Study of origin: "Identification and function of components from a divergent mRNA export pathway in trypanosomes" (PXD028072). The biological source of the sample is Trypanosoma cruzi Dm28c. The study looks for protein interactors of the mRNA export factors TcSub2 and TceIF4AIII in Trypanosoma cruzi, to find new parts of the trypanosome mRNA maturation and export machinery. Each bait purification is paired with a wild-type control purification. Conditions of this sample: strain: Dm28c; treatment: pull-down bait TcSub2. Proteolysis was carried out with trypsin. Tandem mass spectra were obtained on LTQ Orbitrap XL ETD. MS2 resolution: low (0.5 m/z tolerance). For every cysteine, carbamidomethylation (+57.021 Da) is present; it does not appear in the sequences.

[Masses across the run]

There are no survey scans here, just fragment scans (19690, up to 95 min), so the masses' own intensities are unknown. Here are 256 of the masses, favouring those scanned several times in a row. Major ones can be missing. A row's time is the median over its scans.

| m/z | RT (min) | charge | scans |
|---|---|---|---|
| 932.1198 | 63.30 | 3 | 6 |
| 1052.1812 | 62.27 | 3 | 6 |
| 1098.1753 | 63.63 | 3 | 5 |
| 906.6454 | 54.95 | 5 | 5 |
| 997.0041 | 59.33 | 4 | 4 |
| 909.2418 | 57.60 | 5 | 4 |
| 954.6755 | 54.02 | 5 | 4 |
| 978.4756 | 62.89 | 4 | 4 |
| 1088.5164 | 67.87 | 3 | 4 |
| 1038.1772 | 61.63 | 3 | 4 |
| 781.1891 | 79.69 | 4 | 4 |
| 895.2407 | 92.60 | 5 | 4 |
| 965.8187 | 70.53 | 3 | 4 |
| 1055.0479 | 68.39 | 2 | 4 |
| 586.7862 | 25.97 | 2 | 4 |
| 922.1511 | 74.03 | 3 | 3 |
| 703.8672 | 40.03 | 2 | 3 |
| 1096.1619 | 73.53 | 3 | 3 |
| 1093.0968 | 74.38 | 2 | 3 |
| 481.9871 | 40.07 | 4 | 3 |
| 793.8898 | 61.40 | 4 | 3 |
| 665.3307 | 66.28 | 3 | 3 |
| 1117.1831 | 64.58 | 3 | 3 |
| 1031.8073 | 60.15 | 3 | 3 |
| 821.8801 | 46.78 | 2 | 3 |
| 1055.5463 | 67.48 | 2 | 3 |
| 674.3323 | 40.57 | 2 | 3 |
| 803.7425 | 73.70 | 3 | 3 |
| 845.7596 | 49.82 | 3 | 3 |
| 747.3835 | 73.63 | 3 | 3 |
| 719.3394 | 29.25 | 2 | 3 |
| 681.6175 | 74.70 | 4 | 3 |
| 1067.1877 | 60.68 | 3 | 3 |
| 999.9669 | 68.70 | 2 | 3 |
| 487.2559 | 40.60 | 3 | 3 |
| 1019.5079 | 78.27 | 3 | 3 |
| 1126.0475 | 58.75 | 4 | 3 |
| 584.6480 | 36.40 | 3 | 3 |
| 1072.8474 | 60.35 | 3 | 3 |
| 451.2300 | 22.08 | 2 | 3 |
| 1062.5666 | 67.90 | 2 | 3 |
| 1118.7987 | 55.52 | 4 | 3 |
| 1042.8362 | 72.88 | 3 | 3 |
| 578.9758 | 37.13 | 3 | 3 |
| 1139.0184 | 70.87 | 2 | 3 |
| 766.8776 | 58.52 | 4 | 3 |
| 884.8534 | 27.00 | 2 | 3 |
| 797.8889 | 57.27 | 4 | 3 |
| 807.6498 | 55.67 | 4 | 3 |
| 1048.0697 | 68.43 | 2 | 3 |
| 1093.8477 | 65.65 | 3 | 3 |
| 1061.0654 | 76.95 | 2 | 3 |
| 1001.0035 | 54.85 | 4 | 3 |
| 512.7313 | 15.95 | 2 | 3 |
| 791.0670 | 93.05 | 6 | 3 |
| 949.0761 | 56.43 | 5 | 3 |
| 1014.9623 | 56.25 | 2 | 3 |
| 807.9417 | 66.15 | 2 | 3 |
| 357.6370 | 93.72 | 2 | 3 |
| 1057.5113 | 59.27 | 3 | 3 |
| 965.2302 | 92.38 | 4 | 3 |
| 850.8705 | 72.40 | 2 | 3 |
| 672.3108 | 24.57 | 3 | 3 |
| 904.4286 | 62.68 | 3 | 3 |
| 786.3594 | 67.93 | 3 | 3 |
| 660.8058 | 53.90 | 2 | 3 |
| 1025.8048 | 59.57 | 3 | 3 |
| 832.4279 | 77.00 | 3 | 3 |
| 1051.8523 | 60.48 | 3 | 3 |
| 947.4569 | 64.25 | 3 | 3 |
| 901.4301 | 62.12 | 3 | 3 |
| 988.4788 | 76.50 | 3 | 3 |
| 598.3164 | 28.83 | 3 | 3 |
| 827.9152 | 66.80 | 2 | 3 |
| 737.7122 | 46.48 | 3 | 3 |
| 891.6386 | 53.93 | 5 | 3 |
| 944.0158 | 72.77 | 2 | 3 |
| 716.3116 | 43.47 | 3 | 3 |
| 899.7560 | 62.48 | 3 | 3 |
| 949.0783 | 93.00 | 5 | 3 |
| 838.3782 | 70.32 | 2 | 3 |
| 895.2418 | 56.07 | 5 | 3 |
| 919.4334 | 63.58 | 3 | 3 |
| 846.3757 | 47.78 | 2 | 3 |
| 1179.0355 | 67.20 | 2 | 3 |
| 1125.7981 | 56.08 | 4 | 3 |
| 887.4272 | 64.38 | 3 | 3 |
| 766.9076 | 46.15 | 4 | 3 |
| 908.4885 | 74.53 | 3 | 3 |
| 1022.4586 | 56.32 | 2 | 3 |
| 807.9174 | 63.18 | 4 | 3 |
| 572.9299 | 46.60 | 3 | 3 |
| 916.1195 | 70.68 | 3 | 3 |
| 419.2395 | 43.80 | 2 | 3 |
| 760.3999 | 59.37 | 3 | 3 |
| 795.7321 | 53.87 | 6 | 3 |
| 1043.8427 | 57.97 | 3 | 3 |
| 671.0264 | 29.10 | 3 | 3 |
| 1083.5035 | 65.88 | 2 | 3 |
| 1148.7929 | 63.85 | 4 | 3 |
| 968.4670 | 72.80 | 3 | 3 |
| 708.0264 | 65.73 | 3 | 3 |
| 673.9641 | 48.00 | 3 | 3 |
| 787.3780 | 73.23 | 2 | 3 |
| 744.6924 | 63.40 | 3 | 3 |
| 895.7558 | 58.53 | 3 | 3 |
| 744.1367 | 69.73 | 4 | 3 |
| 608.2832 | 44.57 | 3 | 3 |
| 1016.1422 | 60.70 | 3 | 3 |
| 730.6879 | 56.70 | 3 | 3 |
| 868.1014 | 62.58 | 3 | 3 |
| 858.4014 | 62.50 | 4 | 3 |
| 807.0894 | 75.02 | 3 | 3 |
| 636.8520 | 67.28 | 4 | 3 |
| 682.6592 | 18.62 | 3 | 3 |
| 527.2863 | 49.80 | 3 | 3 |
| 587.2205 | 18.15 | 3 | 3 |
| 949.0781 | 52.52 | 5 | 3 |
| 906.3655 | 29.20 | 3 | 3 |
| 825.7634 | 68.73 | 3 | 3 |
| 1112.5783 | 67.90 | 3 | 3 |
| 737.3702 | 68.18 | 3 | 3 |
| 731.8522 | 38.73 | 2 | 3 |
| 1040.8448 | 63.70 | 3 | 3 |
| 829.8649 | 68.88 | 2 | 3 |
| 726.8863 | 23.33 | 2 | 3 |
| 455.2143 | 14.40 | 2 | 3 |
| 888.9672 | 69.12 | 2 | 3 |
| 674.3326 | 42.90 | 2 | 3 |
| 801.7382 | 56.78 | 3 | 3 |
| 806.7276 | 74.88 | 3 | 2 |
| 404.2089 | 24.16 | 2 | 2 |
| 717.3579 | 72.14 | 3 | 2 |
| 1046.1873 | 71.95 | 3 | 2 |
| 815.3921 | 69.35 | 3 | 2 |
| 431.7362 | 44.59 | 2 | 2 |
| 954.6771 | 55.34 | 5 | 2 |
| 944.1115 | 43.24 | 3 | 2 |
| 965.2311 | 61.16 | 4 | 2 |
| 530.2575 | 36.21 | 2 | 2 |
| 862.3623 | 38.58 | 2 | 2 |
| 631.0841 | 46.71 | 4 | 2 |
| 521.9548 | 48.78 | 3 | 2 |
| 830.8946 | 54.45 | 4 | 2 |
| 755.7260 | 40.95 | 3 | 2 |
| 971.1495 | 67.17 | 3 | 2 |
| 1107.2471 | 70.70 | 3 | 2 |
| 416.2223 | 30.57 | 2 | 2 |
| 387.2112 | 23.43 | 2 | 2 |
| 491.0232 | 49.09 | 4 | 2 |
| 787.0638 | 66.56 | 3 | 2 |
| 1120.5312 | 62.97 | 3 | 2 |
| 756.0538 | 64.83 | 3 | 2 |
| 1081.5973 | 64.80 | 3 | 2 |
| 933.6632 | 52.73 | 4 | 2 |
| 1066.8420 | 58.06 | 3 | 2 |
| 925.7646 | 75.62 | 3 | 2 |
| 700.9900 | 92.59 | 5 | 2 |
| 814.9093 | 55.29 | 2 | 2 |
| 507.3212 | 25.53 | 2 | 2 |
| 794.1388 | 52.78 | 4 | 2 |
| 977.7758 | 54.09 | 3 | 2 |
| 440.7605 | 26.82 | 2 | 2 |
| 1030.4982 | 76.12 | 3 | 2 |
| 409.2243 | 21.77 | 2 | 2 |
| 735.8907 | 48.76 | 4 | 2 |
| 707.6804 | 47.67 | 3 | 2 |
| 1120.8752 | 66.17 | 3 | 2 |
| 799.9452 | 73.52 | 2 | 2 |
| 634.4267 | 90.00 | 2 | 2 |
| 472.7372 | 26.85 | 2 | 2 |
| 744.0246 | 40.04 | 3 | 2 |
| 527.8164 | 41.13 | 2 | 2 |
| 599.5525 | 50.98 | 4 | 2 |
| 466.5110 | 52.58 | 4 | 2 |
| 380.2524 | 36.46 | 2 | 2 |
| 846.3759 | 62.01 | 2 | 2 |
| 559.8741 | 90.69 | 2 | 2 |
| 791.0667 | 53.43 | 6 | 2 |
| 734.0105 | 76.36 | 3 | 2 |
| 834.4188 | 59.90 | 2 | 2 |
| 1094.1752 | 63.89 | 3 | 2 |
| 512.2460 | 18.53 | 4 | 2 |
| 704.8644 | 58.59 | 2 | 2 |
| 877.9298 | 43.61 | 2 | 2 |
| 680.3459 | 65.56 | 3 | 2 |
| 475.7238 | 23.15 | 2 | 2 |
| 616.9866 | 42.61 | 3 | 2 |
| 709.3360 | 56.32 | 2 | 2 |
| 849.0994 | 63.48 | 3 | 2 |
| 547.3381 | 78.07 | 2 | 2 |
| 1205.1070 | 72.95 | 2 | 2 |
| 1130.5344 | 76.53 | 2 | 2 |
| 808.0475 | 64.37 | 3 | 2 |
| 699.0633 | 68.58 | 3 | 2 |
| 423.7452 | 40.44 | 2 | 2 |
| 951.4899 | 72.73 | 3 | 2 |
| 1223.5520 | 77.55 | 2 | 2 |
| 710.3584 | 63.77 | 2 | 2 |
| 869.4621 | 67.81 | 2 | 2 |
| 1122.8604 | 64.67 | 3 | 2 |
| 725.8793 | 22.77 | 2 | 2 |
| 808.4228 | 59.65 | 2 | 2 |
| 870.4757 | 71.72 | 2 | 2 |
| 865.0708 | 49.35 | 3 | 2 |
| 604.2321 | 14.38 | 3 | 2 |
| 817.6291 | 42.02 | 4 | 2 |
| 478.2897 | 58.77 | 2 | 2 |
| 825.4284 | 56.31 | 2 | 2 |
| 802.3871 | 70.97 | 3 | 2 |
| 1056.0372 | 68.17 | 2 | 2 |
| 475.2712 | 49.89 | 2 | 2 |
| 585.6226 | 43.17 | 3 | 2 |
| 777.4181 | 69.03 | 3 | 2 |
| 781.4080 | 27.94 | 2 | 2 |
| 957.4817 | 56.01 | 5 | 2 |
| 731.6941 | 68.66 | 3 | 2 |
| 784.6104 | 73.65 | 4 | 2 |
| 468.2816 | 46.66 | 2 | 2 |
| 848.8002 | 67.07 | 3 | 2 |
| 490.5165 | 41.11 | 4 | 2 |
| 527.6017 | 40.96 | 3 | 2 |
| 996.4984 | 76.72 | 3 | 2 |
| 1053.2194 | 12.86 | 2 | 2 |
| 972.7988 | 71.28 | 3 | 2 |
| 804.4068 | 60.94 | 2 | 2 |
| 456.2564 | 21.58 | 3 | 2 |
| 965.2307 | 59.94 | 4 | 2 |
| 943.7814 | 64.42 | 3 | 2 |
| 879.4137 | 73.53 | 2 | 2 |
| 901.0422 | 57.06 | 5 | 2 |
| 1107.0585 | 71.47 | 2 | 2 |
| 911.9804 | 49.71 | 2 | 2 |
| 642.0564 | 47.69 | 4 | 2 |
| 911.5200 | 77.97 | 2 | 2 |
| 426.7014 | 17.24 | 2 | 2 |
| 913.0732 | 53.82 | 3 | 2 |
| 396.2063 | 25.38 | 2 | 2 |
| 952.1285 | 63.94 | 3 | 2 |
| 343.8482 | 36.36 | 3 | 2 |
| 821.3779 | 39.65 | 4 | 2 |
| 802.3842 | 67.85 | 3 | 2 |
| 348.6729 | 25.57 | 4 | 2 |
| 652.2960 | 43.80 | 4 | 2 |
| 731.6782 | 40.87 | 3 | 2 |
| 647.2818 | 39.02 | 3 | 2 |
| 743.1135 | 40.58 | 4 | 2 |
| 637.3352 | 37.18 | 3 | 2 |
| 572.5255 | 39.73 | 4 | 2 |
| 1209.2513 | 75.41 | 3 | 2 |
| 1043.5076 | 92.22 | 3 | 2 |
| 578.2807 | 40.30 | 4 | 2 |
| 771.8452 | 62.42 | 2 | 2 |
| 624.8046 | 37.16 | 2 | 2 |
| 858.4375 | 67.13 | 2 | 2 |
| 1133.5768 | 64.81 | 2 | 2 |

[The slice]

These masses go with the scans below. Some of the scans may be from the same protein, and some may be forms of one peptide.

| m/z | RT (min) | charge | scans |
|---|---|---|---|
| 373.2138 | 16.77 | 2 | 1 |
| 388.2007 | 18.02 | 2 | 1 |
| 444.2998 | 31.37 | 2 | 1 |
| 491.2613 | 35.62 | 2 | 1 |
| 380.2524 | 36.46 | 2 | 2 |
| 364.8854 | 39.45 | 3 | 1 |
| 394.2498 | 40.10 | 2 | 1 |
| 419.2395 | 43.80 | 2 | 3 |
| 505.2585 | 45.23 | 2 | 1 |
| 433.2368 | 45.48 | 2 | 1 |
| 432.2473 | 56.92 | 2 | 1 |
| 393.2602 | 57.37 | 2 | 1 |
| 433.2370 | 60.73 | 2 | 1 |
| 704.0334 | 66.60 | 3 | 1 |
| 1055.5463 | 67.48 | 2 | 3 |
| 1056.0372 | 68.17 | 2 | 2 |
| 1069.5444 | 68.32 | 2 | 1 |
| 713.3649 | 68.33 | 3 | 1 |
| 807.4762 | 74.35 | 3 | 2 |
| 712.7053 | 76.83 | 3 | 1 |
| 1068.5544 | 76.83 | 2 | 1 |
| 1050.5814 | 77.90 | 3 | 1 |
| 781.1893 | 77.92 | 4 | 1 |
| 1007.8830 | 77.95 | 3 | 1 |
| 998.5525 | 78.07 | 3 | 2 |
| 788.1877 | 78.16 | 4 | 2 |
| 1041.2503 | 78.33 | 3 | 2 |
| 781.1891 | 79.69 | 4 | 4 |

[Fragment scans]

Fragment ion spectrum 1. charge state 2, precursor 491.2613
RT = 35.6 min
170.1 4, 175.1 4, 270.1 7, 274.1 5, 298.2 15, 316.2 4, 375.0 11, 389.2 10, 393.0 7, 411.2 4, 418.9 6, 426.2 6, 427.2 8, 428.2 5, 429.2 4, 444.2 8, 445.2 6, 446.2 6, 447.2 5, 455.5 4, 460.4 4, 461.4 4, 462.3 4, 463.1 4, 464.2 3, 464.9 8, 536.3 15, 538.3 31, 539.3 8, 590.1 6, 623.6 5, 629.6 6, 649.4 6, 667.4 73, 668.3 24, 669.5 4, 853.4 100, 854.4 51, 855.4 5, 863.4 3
Possible sequences:
1. KWEYLSR 99%
Identified fragments: 175.1 -> y1 +R; 538.3 -> y4 +YLS; 667.4 -> y5 +E; 853.4 -> y6 +W; 444.2 -> b3 +KWE; 649.4 -> y5-H2O; 298.2 -> b2-NH3; 426.2 -> b3-H2O; 427.2 -> b3-NH3; 539.3 -> y4 isotope; 668.3 -> y5 isotope; 854.4 -> y6 isotope

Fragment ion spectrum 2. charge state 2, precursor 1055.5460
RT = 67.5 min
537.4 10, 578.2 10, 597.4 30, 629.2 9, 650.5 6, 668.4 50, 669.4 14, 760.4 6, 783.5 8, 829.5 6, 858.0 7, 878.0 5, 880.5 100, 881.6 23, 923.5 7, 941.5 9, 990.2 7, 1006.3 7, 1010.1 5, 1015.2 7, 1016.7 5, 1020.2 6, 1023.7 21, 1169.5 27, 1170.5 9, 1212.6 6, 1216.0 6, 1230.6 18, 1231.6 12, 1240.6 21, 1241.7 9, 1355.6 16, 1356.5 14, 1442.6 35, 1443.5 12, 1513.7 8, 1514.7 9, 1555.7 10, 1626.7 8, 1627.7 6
Possible sequences:
1. ELLQALSDAECPDAPLLVR 99%
Identified fragments: 597.4 -> y5; 783.5 -> y7 +DA; 880.5 -> y8 +P; 1169.5 -> y10 +EC; 1240.6 -> y11 +A; 1355.6 -> y12 +D; 1555.7 -> y14 +LS; 1626.7 -> y15 +A; 878.0 -> y16 2+ +Q; 941.5 -> b9; 1230.6 -> b11 +EC; 1513.7 -> b14 +PDA; 1023.7 -> y9-NH3; 537.4 -> b5-H2O; 923.5 -> b9-H2O; 1212.6 -> b11-H2O; 668.4 -> y6 or b6; 1442.6 -> y13 or b13; 881.6 -> y8 isotope; 1170.5 -> y10 isotope; 1231.6 -> b11 isotope; 1241.7 -> y11 isotope; 1356.5 -> y12 isotope; 1514.7 -> b14 isotope; 1627.7 -> y15 isotope

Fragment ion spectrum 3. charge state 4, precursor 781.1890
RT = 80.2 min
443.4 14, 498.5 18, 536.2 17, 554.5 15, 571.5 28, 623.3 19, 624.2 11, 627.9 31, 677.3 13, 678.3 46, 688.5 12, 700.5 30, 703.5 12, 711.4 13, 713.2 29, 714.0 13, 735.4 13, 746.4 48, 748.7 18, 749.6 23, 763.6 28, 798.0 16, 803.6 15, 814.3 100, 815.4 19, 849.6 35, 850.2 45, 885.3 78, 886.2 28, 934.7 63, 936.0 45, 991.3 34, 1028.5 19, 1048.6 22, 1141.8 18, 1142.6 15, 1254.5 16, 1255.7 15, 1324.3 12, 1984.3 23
Possible sequences:
1. ILSGSEDTPQLLVAAVQGLSSLGPVSVLDKK 90%
Identified fragments: 443.4 -> y8 2+; 700.5 -> y14 2+; 814.3 -> y16 2+ +VQ; 849.6 -> y17 2+ +A; 934.7 -> y19 2+ +VA; 623.3 -> y19 3+; 991.3 -> y20 2+ +L; 803.6 -> b8; 1028.5 -> b10 +PQ; 1141.8 -> b11 +L; 571.5 -> b11 2+; 1254.5 -> b12 +L; 627.9 -> b12 2+; 713.2 -> b14 2+ +VA; 748.7 -> b15 2+ +A; 798.0 -> b16 2+ +V; 885.3 -> y18 2+ or y8; 1255.7 -> b12 isotope

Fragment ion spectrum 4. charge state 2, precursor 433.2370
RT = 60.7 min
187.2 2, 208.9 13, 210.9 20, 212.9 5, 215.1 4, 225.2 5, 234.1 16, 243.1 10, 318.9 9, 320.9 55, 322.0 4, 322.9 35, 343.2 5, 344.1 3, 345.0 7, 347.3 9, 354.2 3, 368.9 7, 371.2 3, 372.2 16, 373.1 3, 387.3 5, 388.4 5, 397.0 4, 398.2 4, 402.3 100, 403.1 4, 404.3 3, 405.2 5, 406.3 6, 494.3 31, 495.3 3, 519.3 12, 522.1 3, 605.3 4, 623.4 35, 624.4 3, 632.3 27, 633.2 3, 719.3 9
Possible sequences:
1. [Formyl]-TLEFISK 75%
2. T[Formyl]LEFISK 15%
Positional isomers that this scan does not fully resolve.
Identified fragments for the leading candidate: 234.1 -> y2 +SK; 347.3 -> y3 +I; 494.3 -> y4 +F; 623.4 -> y5 +E; 243.1 -> b2 +[Formyl]-TL; 372.2 -> b3 +E; 519.3 -> b4 +F; 632.3 -> b5 +I; 719.3 -> b6 +S; 605.3 -> y5-H2O; 225.2 -> b2-H2O; 354.2 -> b3-H2O; 215.1 -> a2; 373.1 -> b3 isotope; 495.3 -> y4 isotope; 624.4 -> y5 isotope; 633.2 -> b5 isotope

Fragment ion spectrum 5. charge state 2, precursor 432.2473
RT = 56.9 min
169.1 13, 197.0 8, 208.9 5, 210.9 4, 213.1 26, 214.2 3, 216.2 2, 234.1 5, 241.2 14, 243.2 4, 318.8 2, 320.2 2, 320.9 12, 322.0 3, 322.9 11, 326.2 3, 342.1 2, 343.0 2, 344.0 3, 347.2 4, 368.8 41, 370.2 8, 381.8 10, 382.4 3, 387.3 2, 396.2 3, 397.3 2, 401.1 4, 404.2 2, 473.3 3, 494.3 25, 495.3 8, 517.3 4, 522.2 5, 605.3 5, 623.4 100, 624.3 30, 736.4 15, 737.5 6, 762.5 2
Possible sequences:
1. [Delta:H(2)C(2)]-TLEFISK 65%
2. another sequence or form 35%
Identified fragments: 234.1 -> y2 +SK; 347.2 -> y3 +I; 494.3 -> y4 +F; 623.4 -> y5 +E; 736.4 -> y6 +L; 368.8 -> y6 2+; 241.2 -> b2 +[Delta:H(2)C(2)]-TL; 370.2 -> b3 +E; 517.3 -> b4 +F; 216.2 -> y2-H2O; 605.3 -> y5-H2O; 213.1 -> a2; 342.1 -> a3; 495.3 -> y4 isotope; 624.3 -> y5 isotope; 737.5 -> y6 isotope

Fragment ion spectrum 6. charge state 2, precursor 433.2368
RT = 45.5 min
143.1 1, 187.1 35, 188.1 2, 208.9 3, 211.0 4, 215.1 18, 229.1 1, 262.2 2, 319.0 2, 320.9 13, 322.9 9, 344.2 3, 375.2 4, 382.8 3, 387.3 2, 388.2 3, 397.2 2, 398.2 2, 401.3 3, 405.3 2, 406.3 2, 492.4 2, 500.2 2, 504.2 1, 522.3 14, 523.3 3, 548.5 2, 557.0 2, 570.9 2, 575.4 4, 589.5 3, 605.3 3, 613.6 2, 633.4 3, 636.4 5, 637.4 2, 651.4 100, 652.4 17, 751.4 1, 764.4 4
Possible sequences:
1. TLEFIS[Formyl]K 90%
Identified fragments: 262.2 -> y2 +S[Formyl]K; 375.2 -> y3 +I; 522.3 -> y4 +F; 651.4 -> y5 +E; 764.4 -> y6 +L; 382.8 -> y6 2+; 215.1 -> b2 +TL; 344.2 -> b3 +E; 633.4 -> y5-H2O; 187.1 -> a2; 523.3 -> y4 isotope; 652.4 -> y5 isotope

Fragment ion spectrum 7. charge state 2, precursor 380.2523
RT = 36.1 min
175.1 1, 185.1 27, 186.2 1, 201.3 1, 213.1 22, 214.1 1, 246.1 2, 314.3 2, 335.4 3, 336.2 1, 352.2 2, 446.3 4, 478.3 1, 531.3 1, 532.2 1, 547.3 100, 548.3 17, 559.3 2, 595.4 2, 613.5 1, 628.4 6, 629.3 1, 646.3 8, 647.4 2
Possible sequences:
1. IVTSLVK 90%
Identified fragments: 246.1 -> y2 +VK; 446.3 -> y4 +SL; 547.3 -> y5 +T; 646.3 -> y6 +V; 213.1 -> b2 +IV; 314.3 -> b3 +T; 628.4 -> y6-H2O; 185.1 -> a2; 548.3 -> y5 isotope; 647.4 -> y6 isotope

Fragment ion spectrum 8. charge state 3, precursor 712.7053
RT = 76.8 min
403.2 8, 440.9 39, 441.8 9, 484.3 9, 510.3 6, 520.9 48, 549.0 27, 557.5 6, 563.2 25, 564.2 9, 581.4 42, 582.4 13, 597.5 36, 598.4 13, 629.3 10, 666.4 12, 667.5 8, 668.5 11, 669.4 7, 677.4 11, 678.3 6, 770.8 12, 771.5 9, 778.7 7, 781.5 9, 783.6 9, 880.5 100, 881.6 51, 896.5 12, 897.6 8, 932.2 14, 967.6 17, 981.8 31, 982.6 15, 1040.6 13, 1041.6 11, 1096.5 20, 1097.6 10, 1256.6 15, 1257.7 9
Against scan 2, this peptide measures about 26.02 Da heavier. Recurring here: scan 2's y5, y7 and y8. Moved by the same mass: that scan's b9 to 967.6, b11 to 1256.6.
Possible sequences:
1. [Delta:H(2)C(2)]-ELLQALSDAECPDAPLLVR 85%
2. another sequence or form 15%
Identified fragments: 597.5 -> y5; 668.5 -> y6 +A; 783.6 -> y7 +D; 880.5 -> y8 +P; 440.9 -> y8 2+; 1040.6 -> y9 +C; 520.9 -> y9 2+; 778.7 -> y14 2+; 510.3 -> b4; 581.4 -> b5 +A; 781.5 -> b7 +LS; 896.5 -> b8 +D; 967.6 -> b9 +A; 484.3 -> b9 2+; 1096.5 -> b10 +E; 549.0 -> b10 2+; 1256.6 -> b11 +C; 629.3 -> b11 2+; 770.8 -> b14 2+ +PDA; 932.2 -> b17 2+ +PLL; 981.8 -> b18 2+ +V; 666.4 -> a6; 677.4 -> b6-NH3 or b12 2+; 582.4 -> b5 isotope; 598.4 -> y5 isotope; 881.6 -> y8 isotope; 897.6 -> b8 isotope; 1097.6 -> b10 isotope; 1257.7 -> b11 isotope

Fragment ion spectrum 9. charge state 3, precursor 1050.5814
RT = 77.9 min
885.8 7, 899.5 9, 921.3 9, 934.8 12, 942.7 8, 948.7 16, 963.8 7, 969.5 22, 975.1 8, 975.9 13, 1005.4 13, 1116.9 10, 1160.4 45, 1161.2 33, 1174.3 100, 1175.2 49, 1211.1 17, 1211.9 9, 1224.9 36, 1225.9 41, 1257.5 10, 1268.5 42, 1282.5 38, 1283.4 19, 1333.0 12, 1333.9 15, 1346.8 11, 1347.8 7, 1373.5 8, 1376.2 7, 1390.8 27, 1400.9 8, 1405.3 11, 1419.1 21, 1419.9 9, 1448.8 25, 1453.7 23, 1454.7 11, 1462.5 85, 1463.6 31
Possible sequences:
1. ILSGSEDTPQLLVAAVQGLS[Formyl]SLGPVSVLDKK 15%
2. ILSGSEDTPQLLVAAVQGLSS[Formyl]LGPVSVLDKK 15%
3. ILSGSEDTPQLLVAAVQGLSSLGPVS[Formyl]VLDKK 5%
4. another sequence or form 65%
Positional isomers that this scan does not fully resolve.
Identified fragments for the leading candidate: 885.8 -> y8; 942.7 -> y9 +G; 1257.5 -> y12 +S[Formyl]SL; 899.5 -> y18 2+; 948.7 -> y19 2+ +V; 1005.4 -> y20 2+ +L; 1174.3 -> y23 2+ +PQL; 1224.9 -> y24 2+ +T; 1282.5 -> y25 2+ +D; 1346.8 -> y26 2+ +E; 1419.1 -> y28 2+ +GS; 1462.5 -> y29 2+ +S

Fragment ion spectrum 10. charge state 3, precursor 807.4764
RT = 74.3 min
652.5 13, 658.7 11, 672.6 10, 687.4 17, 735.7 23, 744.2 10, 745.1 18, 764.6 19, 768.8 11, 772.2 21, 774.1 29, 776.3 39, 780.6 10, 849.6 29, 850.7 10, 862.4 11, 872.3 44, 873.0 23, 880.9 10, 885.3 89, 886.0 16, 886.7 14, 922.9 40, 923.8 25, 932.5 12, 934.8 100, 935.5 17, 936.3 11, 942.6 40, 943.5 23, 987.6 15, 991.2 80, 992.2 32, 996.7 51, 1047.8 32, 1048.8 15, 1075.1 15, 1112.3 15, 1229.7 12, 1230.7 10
Compared with scan 3, the neutral mass is about 701.32 Da lighter. The peaks in common include that scan's y17 2+, y19 2+ and y20 2+.
Possible sequences:
1. TPQLLVAAVQGLSSLGPVSVLDKK 90%
Identified fragments: 942.6 -> y9; 1229.7 -> y12 +SSL; 764.6 -> y15 2+ +QGL; 849.6 -> y17 2+ +AV; 934.8 -> y19 2+ +VA; 991.2 -> y20 2+ +L; 1047.8 -> y21 2+ +L; 774.1 -> y23 3+ +PQ; 652.5 -> b6; 768.8 -> b16 2+; 885.3 -> y18 2+ or y8; 943.5 -> y9 isotope; 1230.7 -> y12 isotope

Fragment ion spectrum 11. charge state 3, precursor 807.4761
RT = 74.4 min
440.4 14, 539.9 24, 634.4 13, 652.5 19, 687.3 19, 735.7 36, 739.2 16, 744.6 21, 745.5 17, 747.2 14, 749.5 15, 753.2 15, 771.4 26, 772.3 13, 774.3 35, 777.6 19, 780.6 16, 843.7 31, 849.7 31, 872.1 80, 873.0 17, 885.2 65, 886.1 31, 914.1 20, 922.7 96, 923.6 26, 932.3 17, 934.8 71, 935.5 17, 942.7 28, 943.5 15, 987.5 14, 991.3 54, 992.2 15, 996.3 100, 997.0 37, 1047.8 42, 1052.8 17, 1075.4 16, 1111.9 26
Same precursor as scan 10 and at about the same time. Shared peaks include that scan's b6, y9, y17 2+, y19 2+, y20 2+ and y21 2+.
Possible sequences:
1. TPQLLVAAVQGLSSLGPVSVLDKK 90%
Identified fragments: 942.7 -> y9; 849.7 -> y17 2+; 885.2 -> y18 2+ +A; 934.8 -> y19 2+ +V; 991.3 -> y20 2+ +L; 1047.8 -> y21 2+ +L; 1111.9 -> y22 2+ +Q; 440.4 -> b4; 652.5 -> b6 +LV; 634.4 -> b6-H2O; 777.6 -> b8-NH3; 943.5 -> y9 isotope

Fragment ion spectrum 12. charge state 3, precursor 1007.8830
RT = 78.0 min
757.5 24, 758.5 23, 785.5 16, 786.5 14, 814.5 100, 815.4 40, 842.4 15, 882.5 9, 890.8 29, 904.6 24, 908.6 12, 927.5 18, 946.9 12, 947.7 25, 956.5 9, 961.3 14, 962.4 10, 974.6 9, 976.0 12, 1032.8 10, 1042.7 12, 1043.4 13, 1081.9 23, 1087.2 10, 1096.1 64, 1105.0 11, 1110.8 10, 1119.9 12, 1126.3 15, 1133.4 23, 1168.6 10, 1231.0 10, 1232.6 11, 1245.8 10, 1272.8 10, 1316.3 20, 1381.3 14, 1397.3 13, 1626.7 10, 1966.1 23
Possible sequences:
1. [Formyl]-ILSGSEDTPQLLVAAVQGLSSLGPVSVLDK 10%
2. ILS[Formyl]GSEDTPQLLVAAVQGLSSLGPVSVLDK 10%
3. ILSGS[Formyl]EDTPQLLVAAVQGLSSLGPVSVLDK 10%
4. ILSGSEDT[Formyl]PQLLVAAVQGLSSLGPVSVLDK 5%
5. another sequence or form 65%
Positional isomers that this scan does not fully resolve.
Identified fragments for the leading candidate: 757.5 -> y7; 814.5 -> y8 +G; 927.5 -> y9 +L; 785.5 -> y16 2+; 1966.1 -> y20; 1096.1 -> y22 2+ +PQ; 904.6 -> b18 2+; 961.3 -> b19 2+ +L; 1105.0 -> b22 2+ +SSL; 1133.4 -> b23 2+ +G; 1231.0 -> b25 2+ +PV; 974.6 -> y20-H2O 2+; 1087.2 -> y22-H2O 2+; 815.4 -> y8 isotope

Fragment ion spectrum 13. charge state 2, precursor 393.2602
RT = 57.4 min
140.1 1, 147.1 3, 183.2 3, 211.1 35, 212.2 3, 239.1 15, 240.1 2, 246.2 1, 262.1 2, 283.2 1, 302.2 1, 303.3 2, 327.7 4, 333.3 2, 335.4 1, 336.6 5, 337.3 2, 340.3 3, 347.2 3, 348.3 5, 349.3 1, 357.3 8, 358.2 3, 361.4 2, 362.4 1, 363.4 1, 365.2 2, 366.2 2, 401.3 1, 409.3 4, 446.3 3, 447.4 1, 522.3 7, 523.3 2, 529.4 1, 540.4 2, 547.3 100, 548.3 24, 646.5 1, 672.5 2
Relative to scan 7, this peptide measures about 26.02 Da heavier. Shared peaks include that scan's y4 and y5. Shifted by that mass: that scan's b2 to 239.1, b3 to 340.3.
Possible sequences:
1. [Delta:H(2)C(2)]-IVTSLVK 75%
2. another sequence or form 25%
Identified fragments: 147.1 -> y1 +K; 446.3 -> y4 +SLV; 547.3 -> y5 +T; 239.1 -> b2 +[Delta:H(2)C(2)]-IV; 340.3 -> b3 +T; 409.3 -> b4-H2O; 522.3 -> b5-H2O; 211.1 -> a2; 447.4 -> y4 isotope; 523.3 -> b5-H2O isotope; 548.3 -> y5 isotope

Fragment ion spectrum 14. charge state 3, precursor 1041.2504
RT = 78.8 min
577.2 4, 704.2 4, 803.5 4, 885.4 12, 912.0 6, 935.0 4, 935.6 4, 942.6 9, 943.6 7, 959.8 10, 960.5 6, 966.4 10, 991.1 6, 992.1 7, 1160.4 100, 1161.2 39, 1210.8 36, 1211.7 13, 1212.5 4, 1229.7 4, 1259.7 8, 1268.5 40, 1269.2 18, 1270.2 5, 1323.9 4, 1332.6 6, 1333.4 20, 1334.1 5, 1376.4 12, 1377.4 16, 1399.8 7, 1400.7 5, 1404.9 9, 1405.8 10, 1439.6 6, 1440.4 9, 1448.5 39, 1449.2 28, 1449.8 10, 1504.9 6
Relative to scan 10, the neutral mass is about 701.32 Da heavier. Recurring here: that scan's y9, y12 and y19 2+.
Possible sequences:
1. ILSGSEDTPQLLVAAVQGLSSLGPVSVLDKK 90%
Identified fragments: 942.6 -> y9; 1229.7 -> y12 +SSL; 1399.8 -> y14 +GL; 935.0 -> y19 2+; 1160.4 -> y23 2+; 1210.8 -> y24 2+ +T; 1268.5 -> y25 2+ +D; 1332.6 -> y26 2+ +E; 1376.4 -> y27 2+ +S; 1404.9 -> y28 2+ +G; 1448.5 -> y29 2+ +S; 1504.9 -> y30 2+ +L; 803.5 -> b8; 1323.9 -> y26-H2O 2+; 885.4 -> y8 or y18 2+; 1259.7 -> y25-NH3 2+ or y25-H2O 2+; 1400.7 -> y14 isotope

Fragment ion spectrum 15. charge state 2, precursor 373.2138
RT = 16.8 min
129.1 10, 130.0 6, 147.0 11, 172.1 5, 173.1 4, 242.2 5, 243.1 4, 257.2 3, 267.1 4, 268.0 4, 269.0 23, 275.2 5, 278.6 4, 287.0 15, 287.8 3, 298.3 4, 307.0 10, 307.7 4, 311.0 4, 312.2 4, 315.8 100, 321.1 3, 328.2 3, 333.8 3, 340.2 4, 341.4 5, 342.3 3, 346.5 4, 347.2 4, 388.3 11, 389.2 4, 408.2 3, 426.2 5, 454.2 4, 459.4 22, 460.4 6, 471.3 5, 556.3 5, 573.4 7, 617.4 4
Possible sequences:
1. DGNALKK 99%
Identified fragments: 147.0 -> y1 +K; 275.2 -> y2 +K; 388.3 -> y3 +L; 459.4 -> y4 +A; 573.4 -> y5 +N; 315.8 -> y6 2+ +G; 287.0 -> b3 +DGN; 471.3 -> b5 +AL; 129.1 -> y1-H2O; 257.2 -> y2-H2O; 556.3 -> y5-NH3; 269.0 -> b3-H2O; 340.2 -> b4-H2O; 454.2 -> b5-NH3; 389.2 -> y3 isotope; 460.4 -> y4 isotope

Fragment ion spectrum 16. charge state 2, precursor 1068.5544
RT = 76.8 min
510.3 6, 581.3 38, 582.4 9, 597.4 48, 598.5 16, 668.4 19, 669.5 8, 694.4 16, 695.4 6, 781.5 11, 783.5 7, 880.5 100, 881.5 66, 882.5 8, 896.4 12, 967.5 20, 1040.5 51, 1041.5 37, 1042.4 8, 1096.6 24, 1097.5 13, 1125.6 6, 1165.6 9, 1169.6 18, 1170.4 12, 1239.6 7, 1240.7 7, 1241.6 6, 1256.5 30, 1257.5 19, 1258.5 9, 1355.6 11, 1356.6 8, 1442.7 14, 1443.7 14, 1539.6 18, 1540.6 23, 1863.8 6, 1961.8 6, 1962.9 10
Same neutral mass as scan 8, at another charge and at about the same time. Recurring here: that scan's b9, b10, b11, y5, y6, y7, y8 and y9.
Possible sequences:
1. [Delta:H(2)C(2)]-ELLQALSDAECPDAPLLVR 90%
Identified fragments: 597.4 -> y5; 668.4 -> y6 +A; 783.5 -> y7 +D; 880.5 -> y8 +P; 1040.5 -> y9 +C; 1169.6 -> y10 +E; 1355.6 -> y12 +DA; 1442.7 -> y13 +S; 510.3 -> b4; 581.3 -> b5 +A; 694.4 -> b6 +L; 781.5 -> b7 +S; 896.4 -> b8 +D; 967.5 -> b9 +A; 1096.6 -> b10 +E; 1256.5 -> b11 +C; 1539.6 -> b14 +PDA; 1961.8 -> b18; 1962.9 -> y18-H2O; 1239.6 -> b11-NH3; 582.4 -> b5 isotope; 598.5 -> y5 isotope; 669.5 -> y6 isotope; 695.4 -> b6 isotope; 881.5 -> y8 isotope; 1041.5 -> y9 isotope; 1097.5 -> b10 isotope; 1170.4 -> y10 isotope; 1257.5 -> b11 isotope; 1356.6 -> y12 isotope; 1443.7 -> y13 isotope

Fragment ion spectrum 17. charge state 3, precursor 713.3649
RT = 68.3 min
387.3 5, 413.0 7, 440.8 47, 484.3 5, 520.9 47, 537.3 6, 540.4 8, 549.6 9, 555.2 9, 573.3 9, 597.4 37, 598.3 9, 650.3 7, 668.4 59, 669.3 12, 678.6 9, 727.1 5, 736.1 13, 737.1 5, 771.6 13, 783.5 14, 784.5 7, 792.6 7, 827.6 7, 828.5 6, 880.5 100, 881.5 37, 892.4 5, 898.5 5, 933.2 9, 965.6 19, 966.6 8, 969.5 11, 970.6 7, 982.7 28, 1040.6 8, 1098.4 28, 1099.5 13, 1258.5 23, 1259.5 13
Against scan 2, the neutral mass is about 28.00 Da heavier. Recurring here: that scan's y5 and y8. Moved by the same mass: that scan's b9 to 969.5, b11 to 1258.5.
Possible sequences:
1. ELLQALS[Formyl]DAECPDAPLLVR 85%
2. another sequence or form 15%
Identified fragments: 387.3 -> y3 +LVR; 597.4 -> y5 +PL; 880.5 -> y8 +PDA; 440.8 -> y8 2+; 1040.6 -> y9 +C; 520.9 -> y9 2+; 792.6 -> y14 2+; 484.3 -> b4; 555.2 -> b5 +A; 898.5 -> b8 +LS[Formyl]D; 969.5 -> b9 +A; 1098.4 -> b10 +E; 549.6 -> b10 2+; 1258.5 -> b11 +C; 771.6 -> b14 2+ +PDA; 933.2 -> b17 2+ +PLL; 982.7 -> b18 2+ +V; 537.3 -> b5-H2O; 668.4 -> b6 or y6; 678.6 -> y12 2+ or b12 2+; 736.1 -> y13 2+ or b13 2+; 783.5 -> y7 or b7; 598.3 -> y5 isotope; 881.5 -> y8 isotope; 970.6 -> b9 isotope; 1099.5 -> b10 isotope; 1259.5 -> b11 isotope

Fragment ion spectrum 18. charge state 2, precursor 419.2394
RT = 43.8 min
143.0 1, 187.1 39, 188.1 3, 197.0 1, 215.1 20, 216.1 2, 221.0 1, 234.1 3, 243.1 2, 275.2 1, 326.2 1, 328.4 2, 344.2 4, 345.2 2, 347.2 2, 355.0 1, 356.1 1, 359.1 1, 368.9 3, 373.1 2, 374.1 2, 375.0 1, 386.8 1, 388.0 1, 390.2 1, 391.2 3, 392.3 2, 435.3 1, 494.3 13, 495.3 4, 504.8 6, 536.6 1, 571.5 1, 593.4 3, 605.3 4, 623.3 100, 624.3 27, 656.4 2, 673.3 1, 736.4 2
Against scan 6, this peptide measures about 27.99 Da lighter. Recurring here: that scan's b2 and b3. Moved by the same mass, divided by the ion's charge: that scan's y2 to 234.1, y4 to 494.3, y5 to 623.3, y6 to 736.4, y6 2+ to 368.9.
Possible sequences:
1. TLEFISK 99%
Identified fragments: 234.1 -> y2 +SK; 494.3 -> y4 +FI; 623.3 -> y5 +E; 736.4 -> y6 +L; 368.9 -> y6 2+; 215.1 -> b2 +TL; 344.2 -> b3 +E; 605.3 -> y5-H2O; 187.1 -> a2; 495.3 -> y4 isotope; 624.3 -> y5 isotope

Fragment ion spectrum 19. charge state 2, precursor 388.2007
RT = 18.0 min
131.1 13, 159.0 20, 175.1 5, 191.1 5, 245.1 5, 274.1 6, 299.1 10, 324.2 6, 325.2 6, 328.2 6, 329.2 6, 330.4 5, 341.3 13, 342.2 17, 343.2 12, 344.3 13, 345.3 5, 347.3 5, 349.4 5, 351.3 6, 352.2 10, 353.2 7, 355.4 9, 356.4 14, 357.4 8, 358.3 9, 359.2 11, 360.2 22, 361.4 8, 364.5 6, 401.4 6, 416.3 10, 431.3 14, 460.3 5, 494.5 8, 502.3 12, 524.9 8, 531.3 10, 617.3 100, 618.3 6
Possible sequences:
1. SAS[Formyl]AAAAAK 90%
Identified fragments: 360.2 -> y4; 431.3 -> y5 +A; 502.3 -> y6 +A; 617.3 -> y7 +S[Formyl]; 159.0 -> b2 +SA; 274.1 -> b3 +S[Formyl]; 416.3 -> b5 +AA; 342.2 -> y4-H2O; 131.1 -> a2; 618.3 -> y7 isotope

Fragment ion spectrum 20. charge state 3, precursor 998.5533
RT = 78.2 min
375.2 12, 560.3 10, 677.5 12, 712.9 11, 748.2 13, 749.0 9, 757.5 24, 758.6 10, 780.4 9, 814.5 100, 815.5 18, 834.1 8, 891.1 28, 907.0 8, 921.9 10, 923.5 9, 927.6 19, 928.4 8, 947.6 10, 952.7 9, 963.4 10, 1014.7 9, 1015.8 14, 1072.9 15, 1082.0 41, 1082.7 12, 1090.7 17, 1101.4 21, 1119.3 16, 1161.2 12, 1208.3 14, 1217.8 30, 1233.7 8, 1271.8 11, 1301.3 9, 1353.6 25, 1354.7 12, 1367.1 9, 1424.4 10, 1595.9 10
Possible sequences:
1. ILSGSEDTPQLLVAAVQGLSSLGPVSVLDK 90%
Identified fragments: 375.2 -> y3 +LDK; 757.5 -> y7; 814.5 -> y8 +G; 927.6 -> y9 +L; 1014.7 -> y10 +S; 1271.8 -> y13 +GLS; 677.5 -> b13 2+; 712.9 -> b14 2+ +A; 748.2 -> b15 2+ +A; 1090.7 -> b22 2+; 1119.3 -> b23 2+ +G; 1367.1 -> b28 2+; 1424.4 -> b29 2+ +D; 1082.0 -> b22-H2O 2+; 1208.3 -> b25-H2O 2+; 1301.3 -> b27-H2O 2+; 758.6 -> y7 isotope; 815.5 -> y8 isotope; 928.4 -> y9 isotope

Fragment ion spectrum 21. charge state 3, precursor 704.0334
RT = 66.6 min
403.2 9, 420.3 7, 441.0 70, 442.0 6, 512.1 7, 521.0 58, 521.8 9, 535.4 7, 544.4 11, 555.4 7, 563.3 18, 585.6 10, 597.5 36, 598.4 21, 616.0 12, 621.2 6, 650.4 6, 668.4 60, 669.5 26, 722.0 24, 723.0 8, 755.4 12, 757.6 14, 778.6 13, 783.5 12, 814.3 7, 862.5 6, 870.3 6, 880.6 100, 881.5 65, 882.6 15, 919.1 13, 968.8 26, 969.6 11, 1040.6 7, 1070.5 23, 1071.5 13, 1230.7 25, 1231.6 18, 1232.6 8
Same neutral mass as scan 2, at another charge. The peaks in common include that scan's b11, y5, y7 and y8.
Possible sequences:
1. ELLQALSDAECPDAPLLVR 99%
Identified fragments: 597.5 -> y5; 783.5 -> y7 +DA; 880.6 -> y8 +P; 441.0 -> y8 2+; 1040.6 -> y9 +C; 521.0 -> y9 2+; 585.6 -> y10 2+ +E; 621.2 -> y11 2+ +A; 778.6 -> y14 2+ +LSD; 814.3 -> y15 2+ +A; 555.4 -> b5; 755.4 -> b7 +LS; 1070.5 -> b10 +DAE; 1230.7 -> b11 +C; 616.0 -> b11 2+; 757.6 -> b14 2+ +PDA; 919.1 -> b17 2+ +PLL; 968.8 -> b18 2+ +V; 668.4 -> b6 or y6; 722.0 -> y13 2+ or b13 2+; 881.5 -> y8 isotope; 1071.5 -> b10 isotope; 1231.6 -> b11 isotope

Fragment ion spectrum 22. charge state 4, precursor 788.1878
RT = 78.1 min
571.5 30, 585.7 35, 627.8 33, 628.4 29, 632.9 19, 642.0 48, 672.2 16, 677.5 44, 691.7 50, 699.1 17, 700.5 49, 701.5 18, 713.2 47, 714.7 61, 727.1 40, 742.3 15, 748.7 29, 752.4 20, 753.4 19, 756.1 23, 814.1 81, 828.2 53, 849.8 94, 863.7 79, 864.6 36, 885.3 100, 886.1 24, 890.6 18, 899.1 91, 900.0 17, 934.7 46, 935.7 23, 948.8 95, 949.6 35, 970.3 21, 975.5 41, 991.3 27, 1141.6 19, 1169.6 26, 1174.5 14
Possible sequences:
1. ILSGSEDTPQLLVAAVQGLSSLGPVS[Formyl]VLDKK 15%
2. ILSGSEDTPQLLVAAVQGLSS[Formyl]LGPVSVLDKK 15%
3. ILSGSEDTPQLLVAAVQGLS[Formyl]SLGPVSVLDKK 5%
4. another sequence or form 65%
Positional isomers that this scan does not fully resolve.
Identified fragments for the leading candidate: 828.2 -> y16 2+; 863.7 -> y17 2+ +A; 899.1 -> y18 2+ +A; 948.8 -> y19 2+ +V; 632.9 -> y19 3+; 1174.5 -> y23 2+; 975.5 -> y29 3+; 1141.6 -> b11; 571.5 -> b11 2+; 748.7 -> b15 2+

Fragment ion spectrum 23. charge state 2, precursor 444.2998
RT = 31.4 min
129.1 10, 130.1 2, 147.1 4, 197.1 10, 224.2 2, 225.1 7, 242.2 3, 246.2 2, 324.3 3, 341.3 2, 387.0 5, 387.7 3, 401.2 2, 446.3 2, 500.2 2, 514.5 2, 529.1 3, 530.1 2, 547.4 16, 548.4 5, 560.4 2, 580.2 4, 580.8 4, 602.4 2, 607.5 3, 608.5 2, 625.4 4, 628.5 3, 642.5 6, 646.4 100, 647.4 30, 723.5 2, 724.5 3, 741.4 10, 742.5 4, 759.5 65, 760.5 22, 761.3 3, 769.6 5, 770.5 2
Against scan 7, this peptide measures about 128.10 Da heavier. Shared peaks include that scan's y2, y5 and y6.
Possible sequences:
1. KIVTSLVK 99%
Identified fragments: 147.1 -> y1 +K; 246.2 -> y2 +V; 547.4 -> y5 +TSL; 646.4 -> y6 +V; 759.5 -> y7 +I; 242.2 -> b2 +KI; 642.5 -> b6; 741.4 -> b7 +V; 129.1 -> y1-H2O; 628.5 -> y6-H2O; 224.2 -> b2-H2O; 225.1 -> b2-NH3; 625.4 -> b6-NH3; 723.5 -> b7-H2O; 724.5 -> b7-NH3; 548.4 -> y5 isotope; 647.4 -> y6 isotope; 760.5 -> y7 isotope

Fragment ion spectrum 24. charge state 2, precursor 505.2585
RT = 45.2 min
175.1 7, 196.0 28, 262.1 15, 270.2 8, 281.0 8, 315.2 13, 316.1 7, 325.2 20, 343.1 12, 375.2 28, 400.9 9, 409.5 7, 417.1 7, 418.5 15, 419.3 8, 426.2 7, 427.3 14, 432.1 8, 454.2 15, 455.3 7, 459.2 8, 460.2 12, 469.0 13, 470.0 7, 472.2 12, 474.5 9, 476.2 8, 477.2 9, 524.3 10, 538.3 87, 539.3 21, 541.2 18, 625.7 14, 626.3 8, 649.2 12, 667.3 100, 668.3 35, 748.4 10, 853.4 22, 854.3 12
Against scan 1, the neutral mass is about 27.99 Da heavier. The peaks in common include scan 1's y1, y4, y5 and y6. Moved by the same mass: scan 1's b3 to 472.2.
Possible sequences:
1. [Formyl]-KWEYLSR 85%
2. another sequence or form 15%
Identified fragments: 175.1 -> y1 +R; 262.1 -> y2 +S; 375.2 -> y3 +L; 538.3 -> y4 +Y; 667.3 -> y5 +E; 853.4 -> y6 +W; 427.3 -> y6 2+; 343.1 -> b2 +[Formyl]-KW; 472.2 -> b3 +E; 748.4 -> b5 +YL; 325.2 -> b2-H2O; 454.2 -> b3-H2O; 315.2 -> a2; 539.3 -> y4 isotope; 668.3 -> y5 isotope; 854.3 -> y6 isotope

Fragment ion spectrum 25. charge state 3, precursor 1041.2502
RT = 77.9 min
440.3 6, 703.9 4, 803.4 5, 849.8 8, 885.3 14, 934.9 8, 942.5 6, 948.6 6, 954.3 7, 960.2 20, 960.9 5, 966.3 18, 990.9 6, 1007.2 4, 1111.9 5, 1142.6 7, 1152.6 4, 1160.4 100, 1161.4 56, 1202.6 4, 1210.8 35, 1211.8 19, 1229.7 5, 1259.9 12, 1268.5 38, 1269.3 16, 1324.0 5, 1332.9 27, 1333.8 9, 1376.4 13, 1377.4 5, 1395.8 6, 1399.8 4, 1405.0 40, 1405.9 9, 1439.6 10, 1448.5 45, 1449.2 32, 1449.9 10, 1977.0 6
The same precursor as scan 14. Recurring here: scan 14's y19 2+, y23 2+, y24 2+, y25 2+, y26 2+, y27 2+, y28 2+ and y29 2+.
Possible sequences:
1. ILSGSEDTPQLLVAAVQGLSSLGPVSVLDKK 99%
Identified fragments: 942.5 -> y9; 1142.6 -> y11 +SL; 1229.7 -> y12 +S; 1399.8 -> y14 +GL; 849.8 -> y17 2+ +AVQ; 934.9 -> y19 2+ +VA; 1111.9 -> y22 2+ +QLL; 1160.4 -> y23 2+ +P; 1210.8 -> y24 2+ +T; 1268.5 -> y25 2+ +D; 1332.9 -> y26 2+ +E; 1376.4 -> y27 2+ +S; 1405.0 -> y28 2+ +G; 1448.5 -> y29 2+ +S; 966.3 -> y29 3+; 803.4 -> b8; 1395.8 -> y28-H2O 2+; 1439.6 -> y29-H2O 2+; 440.3 -> b5-H2O; 885.3 -> y18 2+ or y8

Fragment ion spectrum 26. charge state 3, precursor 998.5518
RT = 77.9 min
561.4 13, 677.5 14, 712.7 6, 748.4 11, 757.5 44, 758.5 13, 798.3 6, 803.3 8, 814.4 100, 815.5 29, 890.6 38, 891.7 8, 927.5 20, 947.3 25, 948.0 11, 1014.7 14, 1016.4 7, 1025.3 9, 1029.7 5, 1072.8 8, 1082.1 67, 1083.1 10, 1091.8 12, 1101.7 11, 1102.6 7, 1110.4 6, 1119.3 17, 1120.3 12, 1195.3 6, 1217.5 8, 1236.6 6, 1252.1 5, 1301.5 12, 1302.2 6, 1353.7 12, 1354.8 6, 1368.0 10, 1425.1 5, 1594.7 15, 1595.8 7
Same precursor as scan 20 and at about the same time. The peaks in common include scan 20's b13 2+, b15 2+, b23 2+, y7, y8, y9 and y10.
Possible sequences:
1. ILSGSEDTPQLLVAAVQGLSSLGPVSVLDK 90%
Identified fragments: 561.4 -> y5; 757.5 -> y7 +PV; 814.4 -> y8 +G; 927.5 -> y9 +L; 1014.7 -> y10 +S; 1101.7 -> y11 +S; 803.3 -> b8; 1353.7 -> b13; 677.5 -> b13 2+; 748.4 -> b15 2+ +AA; 1594.7 -> b16 +V; 890.6 -> b18 2+ +QG; 947.3 -> b19 2+ +L; 1119.3 -> b23 2+; 1217.5 -> b25 2+ +PV; 1195.3 -> y24-H2O 2+; 1236.6 -> b12-H2O; 1025.3 -> b21-H2O 2+; 1082.1 -> b22-H2O 2+; 758.5 -> y7 isotope; 815.5 -> y8 isotope; 1102.6 -> y11 isotope; 1354.8 -> b13 isotope; 1595.8 -> b16 isotope

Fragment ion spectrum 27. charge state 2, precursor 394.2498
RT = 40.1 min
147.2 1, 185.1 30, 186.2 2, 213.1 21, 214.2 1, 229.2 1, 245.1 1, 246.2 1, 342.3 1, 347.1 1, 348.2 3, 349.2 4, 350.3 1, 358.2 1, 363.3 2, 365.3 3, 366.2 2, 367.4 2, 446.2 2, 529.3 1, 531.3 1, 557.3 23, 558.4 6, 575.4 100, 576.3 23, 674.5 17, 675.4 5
Relative to scan 7, this peptide measures about 28.00 Da heavier. Shared peaks include scan 7's b2. Shifted by that mass: that scan's y5 to 575.4, y6 to 674.5.
Possible sequences:
1. IVT[Formyl]SLVK 85%
2. another sequence or form 15%
Identified fragments: 147.2 -> y1 +K; 575.4 -> y5; 674.5 -> y6 +V; 213.1 -> b2 +IV; 557.3 -> y5-H2O; 185.1 -> a2; 576.3 -> y5 isotope; 675.4 -> y6 isotope

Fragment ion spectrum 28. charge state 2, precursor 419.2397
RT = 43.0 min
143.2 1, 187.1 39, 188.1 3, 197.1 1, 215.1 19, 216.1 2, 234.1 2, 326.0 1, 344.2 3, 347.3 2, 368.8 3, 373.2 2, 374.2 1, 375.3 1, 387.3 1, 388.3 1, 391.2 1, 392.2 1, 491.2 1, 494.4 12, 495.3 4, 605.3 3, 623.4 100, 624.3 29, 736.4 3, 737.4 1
The same precursor as scan 18. Shared peaks include scan 18's b2, b3, y2, y4, y5, y6 and y6 2+.
Possible sequences:
1. TLEFISK 99%
Identified fragments: 234.1 -> y2 +SK; 347.3 -> y3 +I; 494.4 -> y4 +F; 623.4 -> y5 +E; 736.4 -> y6 +L; 368.8 -> y6 2+; 215.1 -> b2 +TL; 344.2 -> b3 +E; 491.2 -> b4 +F; 605.3 -> y5-H2O; 197.1 -> b2-H2O; 187.1 -> a2; 495.3 -> y4 isotope; 624.3 -> y5 isotope; 737.4 -> y6 isotope

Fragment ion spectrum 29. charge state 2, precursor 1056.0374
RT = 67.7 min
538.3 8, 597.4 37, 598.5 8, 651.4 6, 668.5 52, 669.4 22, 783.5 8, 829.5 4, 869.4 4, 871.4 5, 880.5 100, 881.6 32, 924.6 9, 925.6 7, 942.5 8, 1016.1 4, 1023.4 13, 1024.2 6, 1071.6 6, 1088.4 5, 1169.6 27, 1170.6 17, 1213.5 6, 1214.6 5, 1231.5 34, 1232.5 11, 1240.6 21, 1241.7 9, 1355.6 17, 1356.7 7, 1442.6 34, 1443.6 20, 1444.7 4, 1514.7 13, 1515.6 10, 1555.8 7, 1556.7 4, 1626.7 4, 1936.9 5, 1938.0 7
Relative to scan 21, the neutral mass is about 0.98 Da heavier. Shared peaks include scan 21's y5, y7 and y8.
Possible sequences:
1. ELLQ[Deamidated]ALSDAECPDAPLLVR 95%
Identified fragments: 597.4 -> y5; 668.5 -> y6 +A; 783.5 -> y7 +D; 880.5 -> y8 +P; 1169.6 -> y10 +EC; 1240.6 -> y11 +A; 1355.6 -> y12 +D; 1442.6 -> y13 +S; 1555.8 -> y14 +L; 1626.7 -> y15 +A; 669.4 -> b6; 871.4 -> b8 +SD; 942.5 -> b9 +A; 1071.6 -> b10 +E; 1231.5 -> b11 +C; 1514.7 -> b14 +PDA; 1936.9 -> b18; 869.4 -> y16-H2O 2+; 538.3 -> b5-H2O; 1213.5 -> b11-H2O; 598.5 -> y5 isotope; 881.6 -> y8 isotope; 1170.6 -> y10 isotope; 1232.5 -> b11 isotope; 1241.7 -> y11 isotope; 1356.7 -> y12 isotope; 1515.6 -> b14 isotope; 1556.7 -> y14 isotope; 1938.0 -> b18 isotope

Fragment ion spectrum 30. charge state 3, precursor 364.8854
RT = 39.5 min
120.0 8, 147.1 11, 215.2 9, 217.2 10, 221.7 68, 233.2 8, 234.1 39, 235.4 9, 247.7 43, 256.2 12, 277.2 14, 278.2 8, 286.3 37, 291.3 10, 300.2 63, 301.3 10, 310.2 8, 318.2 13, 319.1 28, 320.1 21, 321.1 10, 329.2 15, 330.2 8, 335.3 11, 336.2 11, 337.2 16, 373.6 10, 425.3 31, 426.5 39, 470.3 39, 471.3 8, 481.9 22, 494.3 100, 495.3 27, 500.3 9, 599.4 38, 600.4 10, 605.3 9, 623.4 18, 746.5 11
Against scan 28, the neutral mass is about 255.17 Da heavier. Shared peaks include that scan's y2, y4 and y5. Moved by the same mass: scan 28's b2 to 470.3 (b4 here), b3 to 599.4 (b5 here), b4 to 746.5 (b6 here).
Possible sequences:
1. VRTLEFISK 99%
Identified fragments: 147.1 -> y1 +K; 234.1 -> y2 +S; 494.3 -> y4 +FI; 247.7 -> y4 2+; 623.4 -> y5 +E; 256.2 -> b2 +VR; 470.3 -> b4 +TL; 599.4 -> b5 +E; 300.2 -> b5 2+; 746.5 -> b6 +F; 373.6 -> b6 2+; 605.3 -> y5-H2O; 291.3 -> b5-H2O 2+; 329.2 -> a3 or y3-H2O; 120.0 -> imm. F; 471.3 -> b4 isotope; 495.3 -> y4 isotope; 600.4 -> b5 isotope

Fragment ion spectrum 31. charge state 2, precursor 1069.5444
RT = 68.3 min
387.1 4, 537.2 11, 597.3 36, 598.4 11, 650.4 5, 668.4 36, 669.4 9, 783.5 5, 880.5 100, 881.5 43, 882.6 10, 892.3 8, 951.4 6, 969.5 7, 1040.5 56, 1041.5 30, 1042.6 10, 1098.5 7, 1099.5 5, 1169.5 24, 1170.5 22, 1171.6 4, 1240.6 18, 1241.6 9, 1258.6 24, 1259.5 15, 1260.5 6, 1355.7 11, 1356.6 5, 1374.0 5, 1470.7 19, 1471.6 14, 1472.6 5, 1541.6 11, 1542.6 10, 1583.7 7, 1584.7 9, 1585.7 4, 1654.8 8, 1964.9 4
Same neutral mass as scan 17, at another charge and at about the same time. Recurring here: scan 17's b9, b10, b11, y3, y5, y8 and y9.
Possible sequences:
1. ELLQALS[Formyl]DAECPDAPLLVR 90%
Identified fragments: 387.1 -> y3 +LVR; 597.3 -> y5 +PL; 668.4 -> y6 +A; 880.5 -> y8 +PD; 1040.5 -> y9 +C; 1169.5 -> y10 +E; 1240.6 -> y11 +A; 1355.7 -> y12 +D; 1583.7 -> y14 +LS[Formyl]; 1654.8 -> y15 +A; 969.5 -> b9; 1098.5 -> b10 +E; 1258.6 -> b11 +C; 1541.6 -> b14 +PDA; 537.2 -> b5-H2O; 951.4 -> b9-H2O; 1470.7 -> y13 or b13; 598.4 -> y5 isotope; 669.4 -> y6 isotope; 881.5 -> y8 isotope; 1041.5 -> y9 isotope; 1099.5 -> b10 isotope; 1170.5 -> y10 isotope; 1241.6 -> y11 isotope; 1259.5 -> b11 isotope; 1356.6 -> y12 isotope; 1542.6 -> b14 isotope; 1584.7 -> y14 isotope

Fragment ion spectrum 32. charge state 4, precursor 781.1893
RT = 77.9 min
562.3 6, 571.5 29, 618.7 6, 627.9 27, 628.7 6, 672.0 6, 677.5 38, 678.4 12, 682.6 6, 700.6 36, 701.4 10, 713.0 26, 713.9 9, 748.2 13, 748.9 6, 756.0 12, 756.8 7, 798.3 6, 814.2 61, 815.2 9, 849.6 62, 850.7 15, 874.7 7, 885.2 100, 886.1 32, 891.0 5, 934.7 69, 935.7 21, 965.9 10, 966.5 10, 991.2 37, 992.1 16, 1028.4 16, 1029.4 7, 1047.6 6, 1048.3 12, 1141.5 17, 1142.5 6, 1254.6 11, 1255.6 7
The same neutral mass as scan 25, at another charge and at about the same time. Shared peaks include that scan's y17 2+, y19 2+ and y29 3+.
Possible sequences:
1. ILSGSEDTPQLLVAAVQGLSSLGPVSVLDKK 90%
Identified fragments: 672.0 -> y13 2+; 700.6 -> y14 2+ +G; 814.2 -> y16 2+ +VQ; 849.6 -> y17 2+ +A; 885.2 -> y18 2+ +A; 934.7 -> y19 2+ +V; 991.2 -> y20 2+ +L; 1047.6 -> y21 2+ +L; 965.9 -> y29 3+; 1028.4 -> b10; 1141.5 -> b11 +L; 1254.6 -> b12 +L; 627.9 -> b12 2+; 677.5 -> b13 2+ +V; 713.0 -> b14 2+ +A; 748.2 -> b15 2+ +A; 1029.4 -> b10 isotope; 1255.6 -> b12 isotope

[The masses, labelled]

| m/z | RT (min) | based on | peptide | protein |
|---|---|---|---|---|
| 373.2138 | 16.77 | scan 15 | DGNALKK | Uncharacterized protein (V5BFQ6) |
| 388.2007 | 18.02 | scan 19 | SAS[Formyl]AAAAAK | Uncharacterized protein (V5BFQ6) |
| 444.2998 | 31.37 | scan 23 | KIVTSLVK | Uncharacterized protein (V5BFQ6) |
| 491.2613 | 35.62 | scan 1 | KWEYLSR | Uncharacterized protein (V5BFQ6) |
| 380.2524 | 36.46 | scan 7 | IVTSLVK | Uncharacterized protein (V5BFQ6) |
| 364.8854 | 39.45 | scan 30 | VRTLEFISK | Uncharacterized protein (V5BFQ6) |
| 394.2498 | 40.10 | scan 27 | IVT[Formyl]SLVK | Uncharacterized protein (V5BFQ6) |
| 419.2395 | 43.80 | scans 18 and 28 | TLEFISK | Uncharacterized protein (V5BFQ6) |
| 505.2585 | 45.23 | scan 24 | [Formyl]-KWEYLSR | Uncharacterized protein (V5BFQ6) |
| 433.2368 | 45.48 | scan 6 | TLEFIS[Formyl]K | Uncharacterized protein (V5BFQ6) |
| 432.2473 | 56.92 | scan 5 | [Delta:H(2)C(2)]-TLEFISK (uncertain) | Uncharacterized protein (V5BFQ6), if the peptide is right |
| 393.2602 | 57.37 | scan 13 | [Delta:H(2)C(2)]-IVTSLVK (uncertain) | Uncharacterized protein (V5BFQ6), if the peptide is right |
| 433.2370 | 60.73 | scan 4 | [Formyl]-TLEFISK (site uncertain) | Uncharacterized protein (V5BFQ6) |
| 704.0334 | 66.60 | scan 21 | ELLQALSDAECPDAPLLVR | Uncharacterized protein (V5BFQ6) |
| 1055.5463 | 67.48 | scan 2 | ELLQALSDAECPDAPLLVR | Uncharacterized protein (V5BFQ6) |
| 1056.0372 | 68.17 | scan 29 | ELLQ[Deamidated]ALSDAECPDAPLLVR | Uncharacterized protein (V5BFQ6) |
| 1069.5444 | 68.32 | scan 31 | ELLQALS[Formyl]DAECPDAPLLVR | Uncharacterized protein (V5BFQ6) |
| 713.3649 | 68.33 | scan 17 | ELLQALS[Formyl]DAECPDAPLLVR | Uncharacterized protein (V5BFQ6) |
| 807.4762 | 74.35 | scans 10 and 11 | TPQLLVAAVQGLSSLGPVSVLDKK | Uncharacterized protein (V5BFQ6) |
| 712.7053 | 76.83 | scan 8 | [Delta:H(2)C(2)]-ELLQALSDAECPDAPLLVR | Uncharacterized protein (V5BFQ6) |
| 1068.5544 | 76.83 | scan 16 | [Delta:H(2)C(2)]-ELLQALSDAECPDAPLLVR | Uncharacterized protein (V5BFQ6) |
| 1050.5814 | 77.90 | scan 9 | ILSGSEDTPQLLVAAVQGLS[Formyl]SLGPVSVLDKK (only a guess) | Uncharacterized protein (V5BFQ6), if the peptide is right |
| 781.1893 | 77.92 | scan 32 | ILSGSEDTPQLLVAAVQGLSSLGPVSVLDKK | Uncharacterized protein (V5BFQ6) |
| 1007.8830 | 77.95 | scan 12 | [Formyl]-ILSGSEDTPQLLVAAVQGLSSLGPVSVLDK (only a guess) | Uncharacterized protein (V5BFQ6), if the peptide is right |
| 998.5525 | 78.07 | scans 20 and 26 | ILSGSEDTPQLLVAAVQGLSSLGPVSVLDK | Uncharacterized protein (V5BFQ6) |
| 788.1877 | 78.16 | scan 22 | ILSGSEDTPQLLVAAVQGLSSLGPVS[Formyl]VLDKK (only a guess) | Uncharacterized protein (V5BFQ6), if the peptide is right |
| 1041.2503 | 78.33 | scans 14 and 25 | ILSGSEDTPQLLVAAVQGLSSLGPVSVLDKK | Uncharacterized protein (V5BFQ6) |
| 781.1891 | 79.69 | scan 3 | ILSGSEDTPQLLVAAVQGLSSLGPVSVLDKK | Uncharacterized protein (V5BFQ6) |

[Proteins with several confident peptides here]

- Scans 1, 2, 3, 4, 6, 7, 8, 10, 11, 14, 15, 16, 17, 18, 19, 20, 21, 23, 24, 25, 26, 27, 28, 29, 30, 31 and 32: 11 peptides of Uncharacterized protein (TCDM_06825, V5BFQ6). These scans cover residues 7-15, 70-97 and 104-154 of its 562 residues. Scans 5, 9, 12, 13 and 22 may belong here too.